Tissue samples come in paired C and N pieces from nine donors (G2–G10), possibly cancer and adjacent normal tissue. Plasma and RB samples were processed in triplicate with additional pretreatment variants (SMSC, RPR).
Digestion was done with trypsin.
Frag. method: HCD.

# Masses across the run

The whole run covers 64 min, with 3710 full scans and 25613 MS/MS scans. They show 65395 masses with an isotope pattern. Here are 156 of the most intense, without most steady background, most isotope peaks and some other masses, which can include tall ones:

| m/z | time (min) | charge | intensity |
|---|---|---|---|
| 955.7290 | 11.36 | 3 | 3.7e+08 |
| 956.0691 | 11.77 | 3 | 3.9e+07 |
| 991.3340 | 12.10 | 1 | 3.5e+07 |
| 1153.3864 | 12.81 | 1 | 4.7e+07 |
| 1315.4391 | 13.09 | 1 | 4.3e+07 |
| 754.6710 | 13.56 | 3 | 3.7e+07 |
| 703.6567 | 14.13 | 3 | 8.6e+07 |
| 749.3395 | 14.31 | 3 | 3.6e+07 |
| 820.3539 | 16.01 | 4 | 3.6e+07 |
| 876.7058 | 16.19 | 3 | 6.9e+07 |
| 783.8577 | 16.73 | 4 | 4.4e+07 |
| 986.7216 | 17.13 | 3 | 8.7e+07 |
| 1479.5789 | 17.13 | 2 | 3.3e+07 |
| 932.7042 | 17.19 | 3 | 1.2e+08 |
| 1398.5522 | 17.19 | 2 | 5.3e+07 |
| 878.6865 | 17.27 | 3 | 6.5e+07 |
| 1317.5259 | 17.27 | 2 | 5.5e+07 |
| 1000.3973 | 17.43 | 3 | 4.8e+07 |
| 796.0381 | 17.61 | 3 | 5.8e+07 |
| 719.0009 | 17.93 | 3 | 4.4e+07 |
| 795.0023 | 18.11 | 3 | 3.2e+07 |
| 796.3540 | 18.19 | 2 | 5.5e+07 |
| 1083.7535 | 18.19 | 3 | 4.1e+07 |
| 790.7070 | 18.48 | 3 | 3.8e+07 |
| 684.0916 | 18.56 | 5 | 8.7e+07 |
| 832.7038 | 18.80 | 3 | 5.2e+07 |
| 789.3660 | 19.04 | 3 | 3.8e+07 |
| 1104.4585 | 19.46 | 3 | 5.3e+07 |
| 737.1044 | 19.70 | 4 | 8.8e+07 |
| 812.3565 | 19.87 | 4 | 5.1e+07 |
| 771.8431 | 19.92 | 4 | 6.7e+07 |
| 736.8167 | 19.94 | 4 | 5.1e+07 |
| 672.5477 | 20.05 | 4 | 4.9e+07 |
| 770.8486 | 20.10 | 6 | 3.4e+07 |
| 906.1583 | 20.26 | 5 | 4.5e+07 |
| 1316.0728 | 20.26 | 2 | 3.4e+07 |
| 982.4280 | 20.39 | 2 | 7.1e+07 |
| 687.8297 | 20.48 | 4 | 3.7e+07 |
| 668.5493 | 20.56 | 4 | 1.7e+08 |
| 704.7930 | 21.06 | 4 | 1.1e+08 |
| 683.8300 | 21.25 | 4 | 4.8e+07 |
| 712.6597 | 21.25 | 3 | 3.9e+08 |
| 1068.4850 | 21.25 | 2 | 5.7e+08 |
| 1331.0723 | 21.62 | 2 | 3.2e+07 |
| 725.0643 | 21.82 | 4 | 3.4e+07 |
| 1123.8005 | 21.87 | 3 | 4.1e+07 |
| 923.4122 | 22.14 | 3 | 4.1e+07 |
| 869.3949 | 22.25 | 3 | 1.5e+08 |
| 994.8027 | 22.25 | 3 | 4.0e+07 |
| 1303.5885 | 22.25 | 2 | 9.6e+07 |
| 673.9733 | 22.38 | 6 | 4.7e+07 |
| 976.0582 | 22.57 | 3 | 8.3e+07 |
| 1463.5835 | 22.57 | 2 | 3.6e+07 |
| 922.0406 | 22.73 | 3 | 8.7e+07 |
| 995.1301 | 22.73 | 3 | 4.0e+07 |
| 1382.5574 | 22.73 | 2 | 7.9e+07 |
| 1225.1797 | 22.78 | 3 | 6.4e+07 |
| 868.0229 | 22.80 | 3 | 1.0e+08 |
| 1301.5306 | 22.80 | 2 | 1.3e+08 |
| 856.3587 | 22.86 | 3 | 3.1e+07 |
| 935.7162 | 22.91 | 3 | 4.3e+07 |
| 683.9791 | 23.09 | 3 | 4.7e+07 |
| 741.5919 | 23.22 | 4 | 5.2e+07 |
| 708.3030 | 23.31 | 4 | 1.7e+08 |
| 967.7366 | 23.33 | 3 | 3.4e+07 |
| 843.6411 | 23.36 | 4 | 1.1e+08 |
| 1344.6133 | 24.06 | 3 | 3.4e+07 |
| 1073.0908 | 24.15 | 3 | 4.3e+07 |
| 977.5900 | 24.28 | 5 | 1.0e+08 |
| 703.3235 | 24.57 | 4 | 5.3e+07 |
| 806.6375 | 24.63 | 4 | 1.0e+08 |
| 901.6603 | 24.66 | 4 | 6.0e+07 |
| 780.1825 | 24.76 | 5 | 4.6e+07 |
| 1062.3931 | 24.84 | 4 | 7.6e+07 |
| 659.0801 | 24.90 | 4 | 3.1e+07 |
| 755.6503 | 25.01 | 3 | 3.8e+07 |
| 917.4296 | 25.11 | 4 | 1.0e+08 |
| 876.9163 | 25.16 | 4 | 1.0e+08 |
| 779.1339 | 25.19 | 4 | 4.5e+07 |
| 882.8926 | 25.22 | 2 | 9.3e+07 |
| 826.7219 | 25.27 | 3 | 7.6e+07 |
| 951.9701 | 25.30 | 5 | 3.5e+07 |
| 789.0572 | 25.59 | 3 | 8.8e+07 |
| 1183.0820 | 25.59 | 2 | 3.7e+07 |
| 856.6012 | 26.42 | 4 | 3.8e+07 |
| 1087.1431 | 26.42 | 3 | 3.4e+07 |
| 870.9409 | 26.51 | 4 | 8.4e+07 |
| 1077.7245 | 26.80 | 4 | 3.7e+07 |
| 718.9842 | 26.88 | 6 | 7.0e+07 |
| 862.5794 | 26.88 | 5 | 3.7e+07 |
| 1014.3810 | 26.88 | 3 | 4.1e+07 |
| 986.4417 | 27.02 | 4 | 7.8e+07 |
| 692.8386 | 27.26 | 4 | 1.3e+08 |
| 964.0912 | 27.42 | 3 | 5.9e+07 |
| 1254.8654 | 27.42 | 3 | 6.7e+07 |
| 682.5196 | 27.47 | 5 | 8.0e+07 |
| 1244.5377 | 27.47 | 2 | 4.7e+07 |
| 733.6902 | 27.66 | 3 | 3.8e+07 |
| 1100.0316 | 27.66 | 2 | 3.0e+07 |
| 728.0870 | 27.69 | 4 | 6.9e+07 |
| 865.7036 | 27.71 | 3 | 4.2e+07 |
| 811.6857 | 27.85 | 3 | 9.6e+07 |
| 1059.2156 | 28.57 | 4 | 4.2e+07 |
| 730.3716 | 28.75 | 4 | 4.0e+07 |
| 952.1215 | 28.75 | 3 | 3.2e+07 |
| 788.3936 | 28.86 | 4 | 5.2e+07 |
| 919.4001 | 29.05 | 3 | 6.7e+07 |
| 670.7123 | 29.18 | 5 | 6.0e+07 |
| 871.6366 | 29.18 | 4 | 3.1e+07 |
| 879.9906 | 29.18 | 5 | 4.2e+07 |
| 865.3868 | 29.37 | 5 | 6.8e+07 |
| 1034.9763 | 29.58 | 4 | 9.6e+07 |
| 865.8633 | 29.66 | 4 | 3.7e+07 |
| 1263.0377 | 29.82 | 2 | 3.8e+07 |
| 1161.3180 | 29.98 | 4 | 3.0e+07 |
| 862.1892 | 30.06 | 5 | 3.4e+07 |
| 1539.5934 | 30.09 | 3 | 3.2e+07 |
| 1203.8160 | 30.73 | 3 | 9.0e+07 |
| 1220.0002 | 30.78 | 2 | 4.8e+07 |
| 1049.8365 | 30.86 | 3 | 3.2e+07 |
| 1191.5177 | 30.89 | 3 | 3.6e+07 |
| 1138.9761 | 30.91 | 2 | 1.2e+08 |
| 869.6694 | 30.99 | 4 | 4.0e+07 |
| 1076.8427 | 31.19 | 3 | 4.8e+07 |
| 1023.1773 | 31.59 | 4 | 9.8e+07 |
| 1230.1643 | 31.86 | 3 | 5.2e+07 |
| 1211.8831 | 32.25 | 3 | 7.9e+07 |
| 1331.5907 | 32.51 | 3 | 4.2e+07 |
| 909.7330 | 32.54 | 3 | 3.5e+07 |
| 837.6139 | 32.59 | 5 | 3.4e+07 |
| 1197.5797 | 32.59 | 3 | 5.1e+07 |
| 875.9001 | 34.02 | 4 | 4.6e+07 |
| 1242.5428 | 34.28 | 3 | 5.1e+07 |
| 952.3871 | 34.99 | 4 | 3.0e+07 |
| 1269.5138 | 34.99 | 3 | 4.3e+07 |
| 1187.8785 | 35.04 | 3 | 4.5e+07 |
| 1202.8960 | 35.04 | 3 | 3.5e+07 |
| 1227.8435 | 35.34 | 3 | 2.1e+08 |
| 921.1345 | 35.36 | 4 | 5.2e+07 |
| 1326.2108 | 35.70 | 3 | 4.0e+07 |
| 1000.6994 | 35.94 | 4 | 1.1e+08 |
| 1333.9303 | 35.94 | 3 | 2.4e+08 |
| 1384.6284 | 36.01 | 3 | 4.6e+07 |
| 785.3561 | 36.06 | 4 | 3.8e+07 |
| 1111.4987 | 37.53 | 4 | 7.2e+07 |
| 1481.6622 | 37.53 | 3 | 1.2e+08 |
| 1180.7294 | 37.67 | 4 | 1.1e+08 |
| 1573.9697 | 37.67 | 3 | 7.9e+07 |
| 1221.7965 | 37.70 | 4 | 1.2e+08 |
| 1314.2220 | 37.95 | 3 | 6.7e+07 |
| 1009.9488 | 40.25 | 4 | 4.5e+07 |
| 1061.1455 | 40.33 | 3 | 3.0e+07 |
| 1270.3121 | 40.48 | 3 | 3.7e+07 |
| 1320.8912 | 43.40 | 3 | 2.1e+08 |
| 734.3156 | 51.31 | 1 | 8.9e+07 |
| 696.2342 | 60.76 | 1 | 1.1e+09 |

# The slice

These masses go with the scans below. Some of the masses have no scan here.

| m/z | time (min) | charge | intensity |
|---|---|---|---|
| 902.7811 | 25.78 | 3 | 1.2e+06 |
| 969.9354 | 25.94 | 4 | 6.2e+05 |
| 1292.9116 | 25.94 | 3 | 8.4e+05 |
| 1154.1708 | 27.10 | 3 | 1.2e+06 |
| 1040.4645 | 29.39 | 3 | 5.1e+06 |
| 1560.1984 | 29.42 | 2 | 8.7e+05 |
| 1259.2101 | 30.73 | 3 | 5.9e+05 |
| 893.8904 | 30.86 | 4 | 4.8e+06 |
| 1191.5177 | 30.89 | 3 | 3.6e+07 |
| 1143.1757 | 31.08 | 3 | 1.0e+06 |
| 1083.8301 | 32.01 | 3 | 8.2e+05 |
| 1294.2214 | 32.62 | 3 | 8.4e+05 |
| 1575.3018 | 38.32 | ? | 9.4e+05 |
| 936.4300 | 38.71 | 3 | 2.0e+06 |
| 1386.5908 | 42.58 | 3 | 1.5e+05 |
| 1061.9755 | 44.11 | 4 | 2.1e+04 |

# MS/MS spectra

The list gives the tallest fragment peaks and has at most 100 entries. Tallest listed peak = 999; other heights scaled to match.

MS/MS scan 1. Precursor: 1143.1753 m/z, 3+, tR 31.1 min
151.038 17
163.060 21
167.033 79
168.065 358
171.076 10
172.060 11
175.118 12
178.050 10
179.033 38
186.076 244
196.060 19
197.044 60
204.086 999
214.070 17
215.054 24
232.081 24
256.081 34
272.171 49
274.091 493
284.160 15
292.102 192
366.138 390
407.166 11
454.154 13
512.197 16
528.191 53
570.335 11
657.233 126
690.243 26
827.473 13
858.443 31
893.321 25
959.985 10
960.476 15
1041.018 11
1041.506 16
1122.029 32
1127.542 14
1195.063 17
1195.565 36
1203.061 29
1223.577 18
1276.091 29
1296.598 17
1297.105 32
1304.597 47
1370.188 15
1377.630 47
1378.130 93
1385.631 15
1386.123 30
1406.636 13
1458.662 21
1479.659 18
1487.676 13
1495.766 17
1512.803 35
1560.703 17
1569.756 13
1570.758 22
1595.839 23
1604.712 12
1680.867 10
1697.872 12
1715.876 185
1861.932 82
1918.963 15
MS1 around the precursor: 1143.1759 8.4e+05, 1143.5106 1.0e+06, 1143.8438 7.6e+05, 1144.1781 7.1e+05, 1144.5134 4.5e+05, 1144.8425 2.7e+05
Hits:
1. ITDIENGSLANIPR with an N-glycan of about 1915 Da, composition not settled (prob. 0.90)
Marked peaks:
175.118 y1
272.171 y2
570.335 y5
827.473 y8
168.065 ox HexNAc-2H2O
186.076 ox HexNAc-H2O
204.086 ox HexNAc
366.138 ox HexHexNAc
512.197 ox HexHexNAcFuc
528.191 ox Hex2HexNAc
858.443 Y1²⁺
959.985 Y2²⁺
1041.018 Y3²⁺
1122.029 Y4²⁺
1203.061 Y5²⁺
1512.803 Y0
1715.876 Y1
1861.932 Y1+Fuc
1918.963 Y2

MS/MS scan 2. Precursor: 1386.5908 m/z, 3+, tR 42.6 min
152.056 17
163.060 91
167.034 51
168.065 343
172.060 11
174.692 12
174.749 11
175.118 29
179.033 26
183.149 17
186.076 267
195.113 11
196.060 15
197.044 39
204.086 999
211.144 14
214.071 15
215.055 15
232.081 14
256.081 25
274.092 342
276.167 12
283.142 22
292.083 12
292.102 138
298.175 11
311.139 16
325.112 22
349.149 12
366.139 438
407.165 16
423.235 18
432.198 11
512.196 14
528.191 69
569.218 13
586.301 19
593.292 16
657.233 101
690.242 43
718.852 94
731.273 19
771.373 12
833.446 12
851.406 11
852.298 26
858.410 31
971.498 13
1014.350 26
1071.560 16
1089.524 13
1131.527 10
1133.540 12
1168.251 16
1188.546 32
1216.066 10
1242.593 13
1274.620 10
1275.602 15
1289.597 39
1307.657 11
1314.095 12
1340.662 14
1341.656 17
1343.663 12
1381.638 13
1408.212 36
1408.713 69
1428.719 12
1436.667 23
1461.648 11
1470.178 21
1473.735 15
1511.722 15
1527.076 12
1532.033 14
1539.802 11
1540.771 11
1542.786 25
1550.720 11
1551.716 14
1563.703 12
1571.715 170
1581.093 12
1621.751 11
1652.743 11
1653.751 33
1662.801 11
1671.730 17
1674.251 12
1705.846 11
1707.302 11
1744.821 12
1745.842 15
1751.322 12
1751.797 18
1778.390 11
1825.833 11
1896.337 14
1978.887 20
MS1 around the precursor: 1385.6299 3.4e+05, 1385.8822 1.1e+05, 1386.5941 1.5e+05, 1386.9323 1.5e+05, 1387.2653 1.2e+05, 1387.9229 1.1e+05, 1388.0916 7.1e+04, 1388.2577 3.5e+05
Hits:
1. FYFGGSPISAQYANFTGC[+57.0215]ISNAYFTR carrying about 1216 Da of N-glycan of unsettled composition, taking the precursor as the M+2 isotope peak (prob. 0.90)
Marked peaks:
175.118 y1
276.167 y2
423.235 y3
586.301 y4
771.373 y6
858.410 y7
971.498 y8
1131.527 y9
1188.546 y10
1289.597 y11
1436.667 y12
1550.720 y13
1621.751 y14
311.139 b2
1751.797 b16
851.406 b8-H2O
283.142 a2
168.065 ox HexNAc-2H2O
186.076 ox HexNAc-H2O
204.086 ox HexNAc
366.139 ox HexHexNAc
528.191 ox Hex2HexNAc
1470.178 Y0²⁺
1571.715 Y1²⁺
183.149 int PI-CO
211.144 int PI
298.175 int SPI
349.149 int YAN
1551.716 y13+i

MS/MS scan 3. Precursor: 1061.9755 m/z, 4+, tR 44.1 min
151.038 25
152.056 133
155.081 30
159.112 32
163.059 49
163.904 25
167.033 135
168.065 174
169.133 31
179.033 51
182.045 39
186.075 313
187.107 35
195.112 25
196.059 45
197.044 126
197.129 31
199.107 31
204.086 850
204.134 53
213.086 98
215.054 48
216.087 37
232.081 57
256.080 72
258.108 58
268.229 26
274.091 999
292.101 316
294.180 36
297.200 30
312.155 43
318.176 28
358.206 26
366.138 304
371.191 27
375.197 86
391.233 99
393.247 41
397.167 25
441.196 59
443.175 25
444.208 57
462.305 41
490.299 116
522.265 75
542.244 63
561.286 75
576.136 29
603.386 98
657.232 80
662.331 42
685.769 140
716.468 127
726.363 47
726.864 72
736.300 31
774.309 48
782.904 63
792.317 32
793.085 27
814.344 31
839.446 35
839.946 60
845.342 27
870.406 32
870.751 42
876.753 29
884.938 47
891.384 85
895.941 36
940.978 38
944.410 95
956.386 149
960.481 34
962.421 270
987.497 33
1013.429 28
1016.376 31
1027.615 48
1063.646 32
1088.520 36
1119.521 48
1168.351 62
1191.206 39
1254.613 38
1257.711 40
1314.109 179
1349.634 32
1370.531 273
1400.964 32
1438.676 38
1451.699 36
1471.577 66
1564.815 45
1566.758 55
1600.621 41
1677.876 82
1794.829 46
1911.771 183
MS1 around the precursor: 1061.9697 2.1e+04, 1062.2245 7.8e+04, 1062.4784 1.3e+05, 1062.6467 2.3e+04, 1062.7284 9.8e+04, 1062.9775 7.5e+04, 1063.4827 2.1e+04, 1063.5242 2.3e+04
Hits: unassigned

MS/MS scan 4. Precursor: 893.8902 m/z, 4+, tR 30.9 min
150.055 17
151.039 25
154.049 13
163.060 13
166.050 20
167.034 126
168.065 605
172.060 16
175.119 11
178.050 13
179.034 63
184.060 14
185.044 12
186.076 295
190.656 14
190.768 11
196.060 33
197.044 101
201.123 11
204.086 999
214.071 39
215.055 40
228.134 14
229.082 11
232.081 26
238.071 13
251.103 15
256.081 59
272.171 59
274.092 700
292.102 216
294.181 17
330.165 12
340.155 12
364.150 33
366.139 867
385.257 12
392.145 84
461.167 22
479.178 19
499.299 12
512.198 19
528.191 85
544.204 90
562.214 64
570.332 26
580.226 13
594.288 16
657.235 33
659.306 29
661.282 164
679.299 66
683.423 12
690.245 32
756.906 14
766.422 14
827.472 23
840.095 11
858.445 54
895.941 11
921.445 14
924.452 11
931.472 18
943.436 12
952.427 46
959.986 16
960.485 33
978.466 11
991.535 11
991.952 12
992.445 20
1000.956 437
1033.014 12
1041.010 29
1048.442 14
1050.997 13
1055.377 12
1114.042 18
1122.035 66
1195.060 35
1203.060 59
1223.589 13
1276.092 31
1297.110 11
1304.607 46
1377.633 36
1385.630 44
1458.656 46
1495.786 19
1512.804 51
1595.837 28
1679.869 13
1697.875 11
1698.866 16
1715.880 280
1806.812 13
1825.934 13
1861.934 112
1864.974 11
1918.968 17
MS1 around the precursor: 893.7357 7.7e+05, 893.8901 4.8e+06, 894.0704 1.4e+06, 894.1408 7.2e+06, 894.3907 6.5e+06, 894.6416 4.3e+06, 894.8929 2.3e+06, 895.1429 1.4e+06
Hits:
1. ITDIEN[+2059.7349]GSLANIPR (prob. 0.90)
Marked peaks:
175.119 y1
272.171 y2
385.257 y3
499.299 y4
570.332 y5
683.423 y6
827.472 y8
330.165 b3
168.065 ox HexNAc-2H2O
186.076 ox HexNAc-H2O
204.086 ox HexNAc
274.092 ox NeuAc-H2O
292.102 ox NeuAc
366.139 ox HexHexNAc
512.198 ox HexHexNAcFuc
528.191 ox Hex2HexNAc
657.235 ox HexHexNAcNeuAc
756.906 Y0²⁺
858.445 Y1²⁺
931.472 Y1+Fuc²⁺
959.986 Y2²⁺
1033.014 Y2+Fuc²⁺
1041.010 Y3²⁺
1122.035 Y4²⁺
1203.060 Y5²⁺
1512.804 Y0
1715.880 Y1
1861.934 Y1+Fuc
1918.968 Y2
201.123 int SL
228.134 int NI
960.485 Y2²⁺+i

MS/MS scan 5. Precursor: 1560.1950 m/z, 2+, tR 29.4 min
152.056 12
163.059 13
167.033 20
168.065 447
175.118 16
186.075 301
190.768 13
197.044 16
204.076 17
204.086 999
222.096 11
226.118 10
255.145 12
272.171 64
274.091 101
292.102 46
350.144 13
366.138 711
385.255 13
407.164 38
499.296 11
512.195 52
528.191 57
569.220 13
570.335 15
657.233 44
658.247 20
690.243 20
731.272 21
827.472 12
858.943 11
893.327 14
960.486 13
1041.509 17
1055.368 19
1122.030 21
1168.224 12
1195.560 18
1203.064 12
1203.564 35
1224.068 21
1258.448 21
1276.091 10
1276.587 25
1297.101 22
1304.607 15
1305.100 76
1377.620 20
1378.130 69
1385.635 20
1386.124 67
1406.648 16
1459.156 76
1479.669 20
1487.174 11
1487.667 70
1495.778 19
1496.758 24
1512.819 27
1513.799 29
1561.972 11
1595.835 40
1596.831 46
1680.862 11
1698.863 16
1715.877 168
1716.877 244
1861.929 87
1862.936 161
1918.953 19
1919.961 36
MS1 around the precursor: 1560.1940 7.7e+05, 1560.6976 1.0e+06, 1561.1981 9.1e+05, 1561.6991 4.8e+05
Hits:
1. ITDIENGSLANIPR carrying about 1607 Da of N-glycan of unsettled composition (prob. 0.90)
Marked peaks:
175.118 y1
272.171 y2
385.255 y3
499.296 y4
570.335 y5
827.472 y8
255.145 y2-NH3
168.065 ox HexNAc-2H2O
186.075 ox HexNAc-H2O
204.086 ox HexNAc
366.138 ox HexHexNAc
512.195 ox HexHexNAcFuc
528.191 ox Hex2HexNAc
1122.030 Y4²⁺
1203.064 Y5²⁺
1715.877 Y1
1861.929 Y1+Fuc
1918.953 Y2
1716.877 Y1+i
1862.936 Y1+Fuc+i
1919.961 Y2+i

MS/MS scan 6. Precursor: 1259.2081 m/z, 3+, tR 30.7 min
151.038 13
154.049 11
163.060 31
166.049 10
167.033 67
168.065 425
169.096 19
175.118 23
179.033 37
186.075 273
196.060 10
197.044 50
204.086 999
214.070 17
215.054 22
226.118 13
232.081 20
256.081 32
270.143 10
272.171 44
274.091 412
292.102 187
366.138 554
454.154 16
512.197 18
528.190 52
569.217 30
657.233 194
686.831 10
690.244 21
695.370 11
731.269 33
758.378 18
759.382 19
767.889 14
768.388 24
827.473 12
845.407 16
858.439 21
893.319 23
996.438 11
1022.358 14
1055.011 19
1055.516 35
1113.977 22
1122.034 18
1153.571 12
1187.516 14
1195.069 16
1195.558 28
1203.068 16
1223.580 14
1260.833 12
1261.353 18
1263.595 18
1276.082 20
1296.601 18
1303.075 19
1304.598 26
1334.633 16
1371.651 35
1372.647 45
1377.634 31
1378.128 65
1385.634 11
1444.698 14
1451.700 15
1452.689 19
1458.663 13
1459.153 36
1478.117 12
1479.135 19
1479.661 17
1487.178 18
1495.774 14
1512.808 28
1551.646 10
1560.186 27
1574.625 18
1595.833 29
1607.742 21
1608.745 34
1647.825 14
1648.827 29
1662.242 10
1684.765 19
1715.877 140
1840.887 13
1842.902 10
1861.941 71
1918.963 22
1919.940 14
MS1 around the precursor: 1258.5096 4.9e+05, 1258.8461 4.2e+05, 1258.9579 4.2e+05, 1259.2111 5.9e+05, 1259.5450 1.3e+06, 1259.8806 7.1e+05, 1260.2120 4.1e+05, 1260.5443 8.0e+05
Hits:
1. ITDIEN[+2262.8143]GSLANIPR (prob. 0.90)
Marked peaks:
175.118 y1
272.171 y2
827.473 y8
168.065 ox HexNAc-2H2O
186.075 ox HexNAc-H2O
204.086 ox HexNAc
274.091 ox NeuAc-H2O
292.102 ox NeuAc
366.138 ox HexHexNAc
512.197 ox HexHexNAcFuc
528.190 ox Hex2HexNAc
657.233 ox HexHexNAcNeuAc
858.439 Y1²⁺
1122.034 Y4²⁺
1203.068 Y5²⁺
1512.808 Y0
1715.877 Y1
1861.941 Y1+Fuc
1918.963 Y2

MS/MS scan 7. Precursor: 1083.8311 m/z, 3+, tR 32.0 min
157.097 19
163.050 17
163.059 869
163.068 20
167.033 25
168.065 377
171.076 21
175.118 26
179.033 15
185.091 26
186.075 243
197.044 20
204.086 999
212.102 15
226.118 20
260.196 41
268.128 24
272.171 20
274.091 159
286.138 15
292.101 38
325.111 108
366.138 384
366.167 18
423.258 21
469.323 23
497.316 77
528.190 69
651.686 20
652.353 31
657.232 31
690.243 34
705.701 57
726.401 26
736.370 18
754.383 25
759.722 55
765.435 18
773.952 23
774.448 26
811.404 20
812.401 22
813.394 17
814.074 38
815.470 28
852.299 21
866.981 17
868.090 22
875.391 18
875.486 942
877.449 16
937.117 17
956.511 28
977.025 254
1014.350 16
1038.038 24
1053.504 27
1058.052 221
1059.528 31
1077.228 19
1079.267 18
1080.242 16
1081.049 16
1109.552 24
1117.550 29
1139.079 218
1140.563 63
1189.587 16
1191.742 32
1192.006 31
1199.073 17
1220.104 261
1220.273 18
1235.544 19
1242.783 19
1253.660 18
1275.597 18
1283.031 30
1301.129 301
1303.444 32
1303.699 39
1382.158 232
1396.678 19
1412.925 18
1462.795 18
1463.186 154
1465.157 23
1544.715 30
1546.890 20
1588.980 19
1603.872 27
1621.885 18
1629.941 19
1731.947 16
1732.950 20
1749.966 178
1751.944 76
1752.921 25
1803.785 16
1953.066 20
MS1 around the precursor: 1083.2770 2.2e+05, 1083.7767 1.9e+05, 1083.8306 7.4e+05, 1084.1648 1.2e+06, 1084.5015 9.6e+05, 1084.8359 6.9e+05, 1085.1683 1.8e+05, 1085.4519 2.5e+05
Hits:
1. RNILPNITTTYLK with an N-glycan of about 1703 Da, composition not settled (prob. 0.90)
Marked peaks:
260.196 y2
423.258 y3
726.401 y6
497.316 b4
469.323 a4
168.065 ox HexNAc-2H2O
186.075 ox HexNAc-H2O
204.086 ox HexNAc
366.138 ox HexHexNAc
528.190 ox Hex2HexNAc
651.686 Y2³⁺
705.701 Y3³⁺
759.722 Y4³⁺
773.952 Y0²⁺
875.486 Y1²⁺
977.025 Y2²⁺
1058.052 Y3²⁺
1139.079 Y4²⁺
1220.104 Y5²⁺
1546.890 Y0
1749.966 Y1
1953.066 Y2
212.102 int PN
366.167 int TTY
774.448 Y0²⁺+i

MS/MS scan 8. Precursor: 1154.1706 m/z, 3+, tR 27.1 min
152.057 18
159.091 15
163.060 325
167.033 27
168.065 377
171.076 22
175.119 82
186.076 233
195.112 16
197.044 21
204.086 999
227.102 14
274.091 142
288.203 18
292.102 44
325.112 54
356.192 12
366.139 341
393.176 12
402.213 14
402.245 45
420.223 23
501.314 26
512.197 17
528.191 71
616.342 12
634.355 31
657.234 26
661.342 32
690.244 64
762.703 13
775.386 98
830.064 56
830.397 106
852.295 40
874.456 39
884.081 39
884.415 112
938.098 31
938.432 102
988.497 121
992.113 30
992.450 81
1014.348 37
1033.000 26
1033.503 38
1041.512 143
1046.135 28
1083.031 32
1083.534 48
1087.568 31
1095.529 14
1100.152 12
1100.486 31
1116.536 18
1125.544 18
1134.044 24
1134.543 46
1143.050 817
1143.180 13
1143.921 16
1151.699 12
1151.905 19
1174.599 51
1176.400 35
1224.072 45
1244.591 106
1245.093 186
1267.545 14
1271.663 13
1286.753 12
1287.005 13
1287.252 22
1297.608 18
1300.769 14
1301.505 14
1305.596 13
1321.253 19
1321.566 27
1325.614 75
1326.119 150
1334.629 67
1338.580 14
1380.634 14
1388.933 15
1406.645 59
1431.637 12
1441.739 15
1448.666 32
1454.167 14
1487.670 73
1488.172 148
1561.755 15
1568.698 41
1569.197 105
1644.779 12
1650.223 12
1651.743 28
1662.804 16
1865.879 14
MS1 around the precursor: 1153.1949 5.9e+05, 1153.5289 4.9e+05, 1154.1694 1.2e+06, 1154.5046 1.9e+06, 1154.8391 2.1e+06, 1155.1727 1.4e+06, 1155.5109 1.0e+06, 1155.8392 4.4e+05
Hits:
1. KYQTLNC[+57.0215]SVNVNC[+57.0215]VNIR, glycosylated (about 1378 Da of glycan, composition uncertain) (prob. 0.90)
Marked peaks:
175.119 y1
288.203 y2
402.245 y3
501.314 y4
661.342 y5
775.386 y6
874.456 y7
988.497 y8
1087.568 y9
1174.599 y10
1334.629 y11
1448.666 y12
1561.755 y13
1662.804 y14
420.223 b3
634.355 b5
1431.637 y12-NH3
1644.779 y14-H2O
402.213 b3-H2O
616.342 b5-H2O
168.065 ox HexNAc-2H2O
186.076 ox HexNAc-H2O
204.086 ox HexNAc
366.139 ox HexHexNAc
528.191 ox Hex2HexNAc
830.064 Y2³⁺
884.081 Y3³⁺
938.098 Y4³⁺
992.113 Y5³⁺
1041.512 Y0²⁺
1143.050 Y1²⁺
1244.591 Y2²⁺
1325.614 Y3²⁺
1406.645 Y4²⁺
1487.670 Y5²⁺
393.176 int YQT
830.397 Y2³⁺+i
884.415 Y3³⁺+i
992.450 Y5³⁺+i
1245.093 Y2²⁺+i
1326.119 Y3²⁺+i
1488.172 Y5²⁺+i

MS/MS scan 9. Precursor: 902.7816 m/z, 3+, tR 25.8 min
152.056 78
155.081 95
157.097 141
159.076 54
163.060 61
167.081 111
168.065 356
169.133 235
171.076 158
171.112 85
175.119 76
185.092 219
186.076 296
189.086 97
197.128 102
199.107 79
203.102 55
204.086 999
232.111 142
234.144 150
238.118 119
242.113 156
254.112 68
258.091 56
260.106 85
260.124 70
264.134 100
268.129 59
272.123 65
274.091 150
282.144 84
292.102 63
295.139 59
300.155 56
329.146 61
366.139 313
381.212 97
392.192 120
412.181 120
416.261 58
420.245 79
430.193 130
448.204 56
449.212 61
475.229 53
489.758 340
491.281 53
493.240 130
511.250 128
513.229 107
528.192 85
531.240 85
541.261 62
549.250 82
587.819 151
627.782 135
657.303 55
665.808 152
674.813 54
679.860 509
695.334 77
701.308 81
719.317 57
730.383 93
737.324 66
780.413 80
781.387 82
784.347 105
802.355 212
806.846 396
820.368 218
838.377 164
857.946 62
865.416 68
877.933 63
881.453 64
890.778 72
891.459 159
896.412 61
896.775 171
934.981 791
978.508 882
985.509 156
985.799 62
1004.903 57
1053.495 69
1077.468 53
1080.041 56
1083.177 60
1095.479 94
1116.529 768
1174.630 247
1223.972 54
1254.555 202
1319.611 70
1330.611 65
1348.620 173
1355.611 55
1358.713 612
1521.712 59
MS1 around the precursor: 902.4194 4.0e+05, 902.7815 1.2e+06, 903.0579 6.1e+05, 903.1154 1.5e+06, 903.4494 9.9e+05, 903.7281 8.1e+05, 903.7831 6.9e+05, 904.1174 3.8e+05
Hits:
1. TSASTTSTTPGPGTTPSPVPTTSTASVSK (prob. 0.99)
Marked peaks:
234.144 y2
420.245 y4
491.281 y5
780.413 y8
881.453 y9
978.508 y10
489.758 y10²⁺
1174.630 y12
587.819 y12²⁺
1358.713 y14
679.860 y14²⁺
730.383 y15²⁺
857.946 y18²⁺
934.981 y20²⁺
985.509 y21²⁺
189.086 b2
260.124 b3
448.204 b5
549.250 b6
737.324 b8
838.377 b9
1348.620 b15
171.076 b2-H2O
242.113 b3-H2O
329.146 b4-H2O
430.193 b5-H2O
531.240 b6-H2O
719.317 b8-H2O
820.368 b9-H2O
1330.611 b15-H2O
896.775 prec-H2O³⁺
155.081 int PG
157.097 int PS-CO
159.076 int SA
167.081 int PS-H2O
169.133 int PV-CO
171.112 int TP-CO
185.092 int PS
197.128 int PV
199.107 int TP
203.102 int TT
264.134 int PSP-H2O
282.144 int PSP
300.155 int TTP
381.212 int PSPV
511.250 int PGPGTT
541.261 int PGTTPS

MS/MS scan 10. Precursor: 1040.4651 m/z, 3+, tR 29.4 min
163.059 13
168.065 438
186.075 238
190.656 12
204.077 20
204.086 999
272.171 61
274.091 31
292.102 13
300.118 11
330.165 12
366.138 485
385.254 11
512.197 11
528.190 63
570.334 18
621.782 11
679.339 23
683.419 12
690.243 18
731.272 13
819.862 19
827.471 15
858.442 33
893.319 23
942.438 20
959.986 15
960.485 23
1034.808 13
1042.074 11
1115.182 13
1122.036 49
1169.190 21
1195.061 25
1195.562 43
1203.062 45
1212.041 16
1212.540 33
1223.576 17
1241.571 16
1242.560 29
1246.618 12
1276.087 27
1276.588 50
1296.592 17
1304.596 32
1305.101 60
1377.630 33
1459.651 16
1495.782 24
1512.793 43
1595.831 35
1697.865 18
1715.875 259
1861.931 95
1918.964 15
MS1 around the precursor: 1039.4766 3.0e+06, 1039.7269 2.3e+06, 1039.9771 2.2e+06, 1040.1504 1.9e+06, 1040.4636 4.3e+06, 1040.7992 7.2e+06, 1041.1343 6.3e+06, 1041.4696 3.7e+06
Hits:
1. ITDIENGSLANIPR with an N-glycan of about 1607 Da, composition not settled (prob. 0.90)
Marked peaks:
272.171 y2
385.254 y3
570.334 y5
683.419 y6
827.471 y8
330.165 b3
168.065 ox HexNAc-2H2O
186.075 ox HexNAc-H2O
204.086 ox HexNAc
366.138 ox HexHexNAc
512.197 ox HexHexNAcFuc
528.190 ox Hex2HexNAc
858.442 Y1²⁺
959.986 Y2²⁺
1122.036 Y4²⁺
1203.062 Y5²⁺
1512.793 Y0
1715.875 Y1
1861.931 Y1+Fuc
1918.964 Y2
960.485 Y2²⁺+i

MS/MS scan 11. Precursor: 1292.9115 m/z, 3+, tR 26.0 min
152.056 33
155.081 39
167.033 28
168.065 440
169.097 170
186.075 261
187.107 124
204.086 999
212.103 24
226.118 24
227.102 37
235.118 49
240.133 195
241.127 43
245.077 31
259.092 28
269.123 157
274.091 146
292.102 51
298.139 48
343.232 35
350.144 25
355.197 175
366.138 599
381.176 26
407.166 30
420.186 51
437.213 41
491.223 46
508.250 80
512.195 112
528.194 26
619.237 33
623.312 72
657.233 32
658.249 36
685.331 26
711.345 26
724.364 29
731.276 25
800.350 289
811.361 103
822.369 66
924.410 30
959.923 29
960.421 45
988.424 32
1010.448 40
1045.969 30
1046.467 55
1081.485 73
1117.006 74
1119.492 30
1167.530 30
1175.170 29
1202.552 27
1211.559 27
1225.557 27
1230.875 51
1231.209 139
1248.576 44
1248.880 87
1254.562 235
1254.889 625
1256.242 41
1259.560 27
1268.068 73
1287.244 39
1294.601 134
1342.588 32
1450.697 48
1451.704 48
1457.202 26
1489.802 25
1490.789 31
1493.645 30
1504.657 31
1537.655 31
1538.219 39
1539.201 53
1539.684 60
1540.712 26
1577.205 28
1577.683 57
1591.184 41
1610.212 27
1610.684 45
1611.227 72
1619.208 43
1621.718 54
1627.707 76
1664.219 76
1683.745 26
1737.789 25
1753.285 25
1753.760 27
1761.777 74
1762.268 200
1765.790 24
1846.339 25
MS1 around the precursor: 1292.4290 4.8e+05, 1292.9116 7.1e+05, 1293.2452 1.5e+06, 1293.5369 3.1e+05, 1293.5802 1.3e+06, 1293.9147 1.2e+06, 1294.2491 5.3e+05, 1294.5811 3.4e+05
Hits:
1. KNAGNAEDPHTETQQPEATAAATSNPSSMTDTPGNPAAP (prob. 0.90)
Marked peaks:
187.107 y2
355.197 y4
623.312 y7
724.364 y8
1342.588 y14
1539.201 y31²⁺
1753.760 y35²⁺
685.331 b7
800.350 b8
1493.645 b14
1621.718 b15
811.361 b15²⁺
924.410 b17²⁺
959.923 b18²⁺
1010.448 b19²⁺
1045.969 b20²⁺
1081.485 b21²⁺
1117.006 b22²⁺
1167.530 b23²⁺
1268.068 b25²⁺
1627.707 b32²⁺
1761.777 b35²⁺
169.097 y2-H2O
240.133 y3-H2O
822.369 y9-NH3
226.118 b2-NH3
1259.560 b25-NH3²⁺
1619.208 b32-NH3²⁺
1287.244 prec-NH3³⁺
269.123 int PGN
298.139 int PEA
350.144 int DPH
437.213 int PGNPA
508.250 int PGNPAA
619.237 int PSSMTD
960.421 b18²⁺+i
1046.467 b20²⁺+i
1762.268 b35²⁺+i

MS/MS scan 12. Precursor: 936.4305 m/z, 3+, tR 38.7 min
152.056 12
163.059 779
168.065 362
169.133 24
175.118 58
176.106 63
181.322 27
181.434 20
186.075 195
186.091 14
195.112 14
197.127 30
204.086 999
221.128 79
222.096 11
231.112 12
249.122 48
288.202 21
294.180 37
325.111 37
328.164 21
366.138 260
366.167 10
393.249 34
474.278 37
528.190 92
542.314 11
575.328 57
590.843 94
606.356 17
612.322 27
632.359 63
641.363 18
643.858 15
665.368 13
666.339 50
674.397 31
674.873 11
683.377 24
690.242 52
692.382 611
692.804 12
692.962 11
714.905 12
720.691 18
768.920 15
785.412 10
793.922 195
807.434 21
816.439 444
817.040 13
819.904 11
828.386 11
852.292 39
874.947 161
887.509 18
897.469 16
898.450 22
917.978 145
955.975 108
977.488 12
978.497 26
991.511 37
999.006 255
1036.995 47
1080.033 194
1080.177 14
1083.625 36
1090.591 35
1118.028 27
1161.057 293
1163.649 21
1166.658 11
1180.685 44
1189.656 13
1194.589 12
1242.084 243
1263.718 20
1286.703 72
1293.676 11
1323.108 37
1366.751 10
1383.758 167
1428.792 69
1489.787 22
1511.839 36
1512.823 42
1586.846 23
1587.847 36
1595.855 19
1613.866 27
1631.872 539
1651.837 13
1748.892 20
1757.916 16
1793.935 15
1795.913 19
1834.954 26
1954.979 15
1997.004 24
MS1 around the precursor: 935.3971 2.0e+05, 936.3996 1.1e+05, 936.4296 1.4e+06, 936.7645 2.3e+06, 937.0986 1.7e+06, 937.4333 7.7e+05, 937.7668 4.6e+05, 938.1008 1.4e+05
Hits:
1. FTPPVVN[+1378.4757]VTWLR (prob. 0.90)
Marked peaks:
175.118 y1
288.202 y2
474.278 y3
575.328 y4
674.397 y5
887.509 y7
1083.625 y9
542.314 y9²⁺
1180.685 y10
590.843 y10²⁺
249.122 b2
641.363 b6
1163.649 y10-NH3
1263.718 y11-H2O
632.359 y11-H2O²⁺
231.112 b2-H2O
328.164 b3-H2O
221.128 a2
168.065 ox HexNAc-2H2O
186.075 ox HexNAc-H2O
204.086 ox HexNAc
366.138 ox HexHexNAc
528.190 ox Hex2HexNAc
612.322 Y2³⁺
666.339 Y3³⁺
714.905 Y0²⁺
816.439 Y1²⁺
917.978 Y2²⁺
999.006 Y3²⁺
1080.033 Y4²⁺
1161.057 Y5²⁺
1428.792 Y0
1631.872 Y1
1834.954 Y2
1997.004 Y3
169.133 int PV-CO
195.112 int PP
197.127 int PV
294.180 int PPV
393.249 int PPVV
606.356 int PPVVNV

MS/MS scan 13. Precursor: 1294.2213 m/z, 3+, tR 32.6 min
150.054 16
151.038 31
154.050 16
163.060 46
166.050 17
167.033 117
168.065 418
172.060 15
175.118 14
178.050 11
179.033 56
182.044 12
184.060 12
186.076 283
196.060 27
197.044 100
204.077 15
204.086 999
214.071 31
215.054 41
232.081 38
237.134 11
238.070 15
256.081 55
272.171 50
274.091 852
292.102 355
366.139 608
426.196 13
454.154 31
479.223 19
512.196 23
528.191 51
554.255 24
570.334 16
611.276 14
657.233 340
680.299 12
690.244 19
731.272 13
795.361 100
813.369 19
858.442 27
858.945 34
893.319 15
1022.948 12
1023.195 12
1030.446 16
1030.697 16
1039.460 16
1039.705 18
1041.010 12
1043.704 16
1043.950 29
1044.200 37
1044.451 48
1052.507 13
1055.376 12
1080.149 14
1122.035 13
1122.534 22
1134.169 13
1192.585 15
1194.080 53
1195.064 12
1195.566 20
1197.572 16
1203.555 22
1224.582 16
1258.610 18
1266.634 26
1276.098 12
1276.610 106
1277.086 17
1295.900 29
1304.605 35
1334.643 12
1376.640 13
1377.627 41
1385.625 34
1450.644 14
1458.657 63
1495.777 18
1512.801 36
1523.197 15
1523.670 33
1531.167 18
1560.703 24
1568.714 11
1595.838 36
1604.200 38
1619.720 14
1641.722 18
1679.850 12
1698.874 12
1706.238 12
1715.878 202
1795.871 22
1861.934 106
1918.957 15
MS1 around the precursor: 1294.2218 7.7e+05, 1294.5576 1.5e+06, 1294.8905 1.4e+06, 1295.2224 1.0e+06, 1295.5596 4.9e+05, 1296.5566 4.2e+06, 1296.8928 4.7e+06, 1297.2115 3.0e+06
Hits:
1. ITDIENGSLANIPR carrying about 2368 Da of N-glycan of unsettled composition (prob. 0.90)
Marked peaks:
175.118 y1
272.171 y2
570.334 y5
813.369 b8-NH3
168.065 ox HexNAc-2H2O
186.076 ox HexNAc-H2O
204.086 ox HexNAc
274.091 ox NeuAc-H2O
292.102 ox NeuAc
366.139 ox HexHexNAc
512.196 ox HexHexNAcFuc
528.191 ox Hex2HexNAc
657.233 ox HexHexNAcNeuAc
858.442 Y1²⁺
1041.010 Y3²⁺
1122.035 Y4²⁺
1512.801 Y0
1715.878 Y1
1861.934 Y1+Fuc
1918.957 Y2
858.945 Y1²⁺+i
1122.534 Y4²⁺+i

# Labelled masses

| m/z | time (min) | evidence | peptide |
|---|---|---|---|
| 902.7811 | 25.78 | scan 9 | TSASTTSTTPGPGTTPSPVPTTSTASVSK |
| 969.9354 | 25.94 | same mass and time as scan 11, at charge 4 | KNAGNAEDPHTETQQPEATAAATSNPSSMTDTPGNPAAP |
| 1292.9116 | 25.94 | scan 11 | KNAGNAEDPHTETQQPEATAAATSNPSSMTDTPGNPAAP |
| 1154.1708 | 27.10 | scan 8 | KYQTLNC[+57.0215]SVNVNC[+57.0215]VNIR, glycosylated (about 1378 Da of glycan, composition uncertain) |
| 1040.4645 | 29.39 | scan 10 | ITDIENGSLANIPR with an N-glycan of about 1607 Da, composition not settled |
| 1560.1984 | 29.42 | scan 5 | ITDIENGSLANIPR with an N-glycan of about 1607 Da, composition not settled |
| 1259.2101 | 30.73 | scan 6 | ITDIEN[+2262.8143]GSLANIPR |
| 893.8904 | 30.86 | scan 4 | ITDIEN[+2059.7349]GSLANIPR |
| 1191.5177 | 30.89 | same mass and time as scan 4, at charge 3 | ITDIEN[+2059.7349]GSLANIPR |
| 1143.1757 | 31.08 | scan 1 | ITDIENGSLANIPR, glycosylated (about 1915 Da of glycan, composition uncertain) |
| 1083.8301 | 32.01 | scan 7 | RNILPNITTTYLK, glycosylated (about 1703 Da of glycan, composition uncertain) |
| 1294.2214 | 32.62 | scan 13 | ITDIENGSLANIPR carrying about 2368 Da of N-glycan of unsettled composition |
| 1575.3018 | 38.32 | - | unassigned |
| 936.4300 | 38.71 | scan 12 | FTPPVVN[+1378.4757]VTWLR |
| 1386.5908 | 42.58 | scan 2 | FYFGGSPISAQYANFTGC[+57.0215]ISNAYFTR, glycosylated (about 1216 Da of glycan, composition uncertain), taking the precursor as the M+2 isotope peak |
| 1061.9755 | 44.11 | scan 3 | unassigned |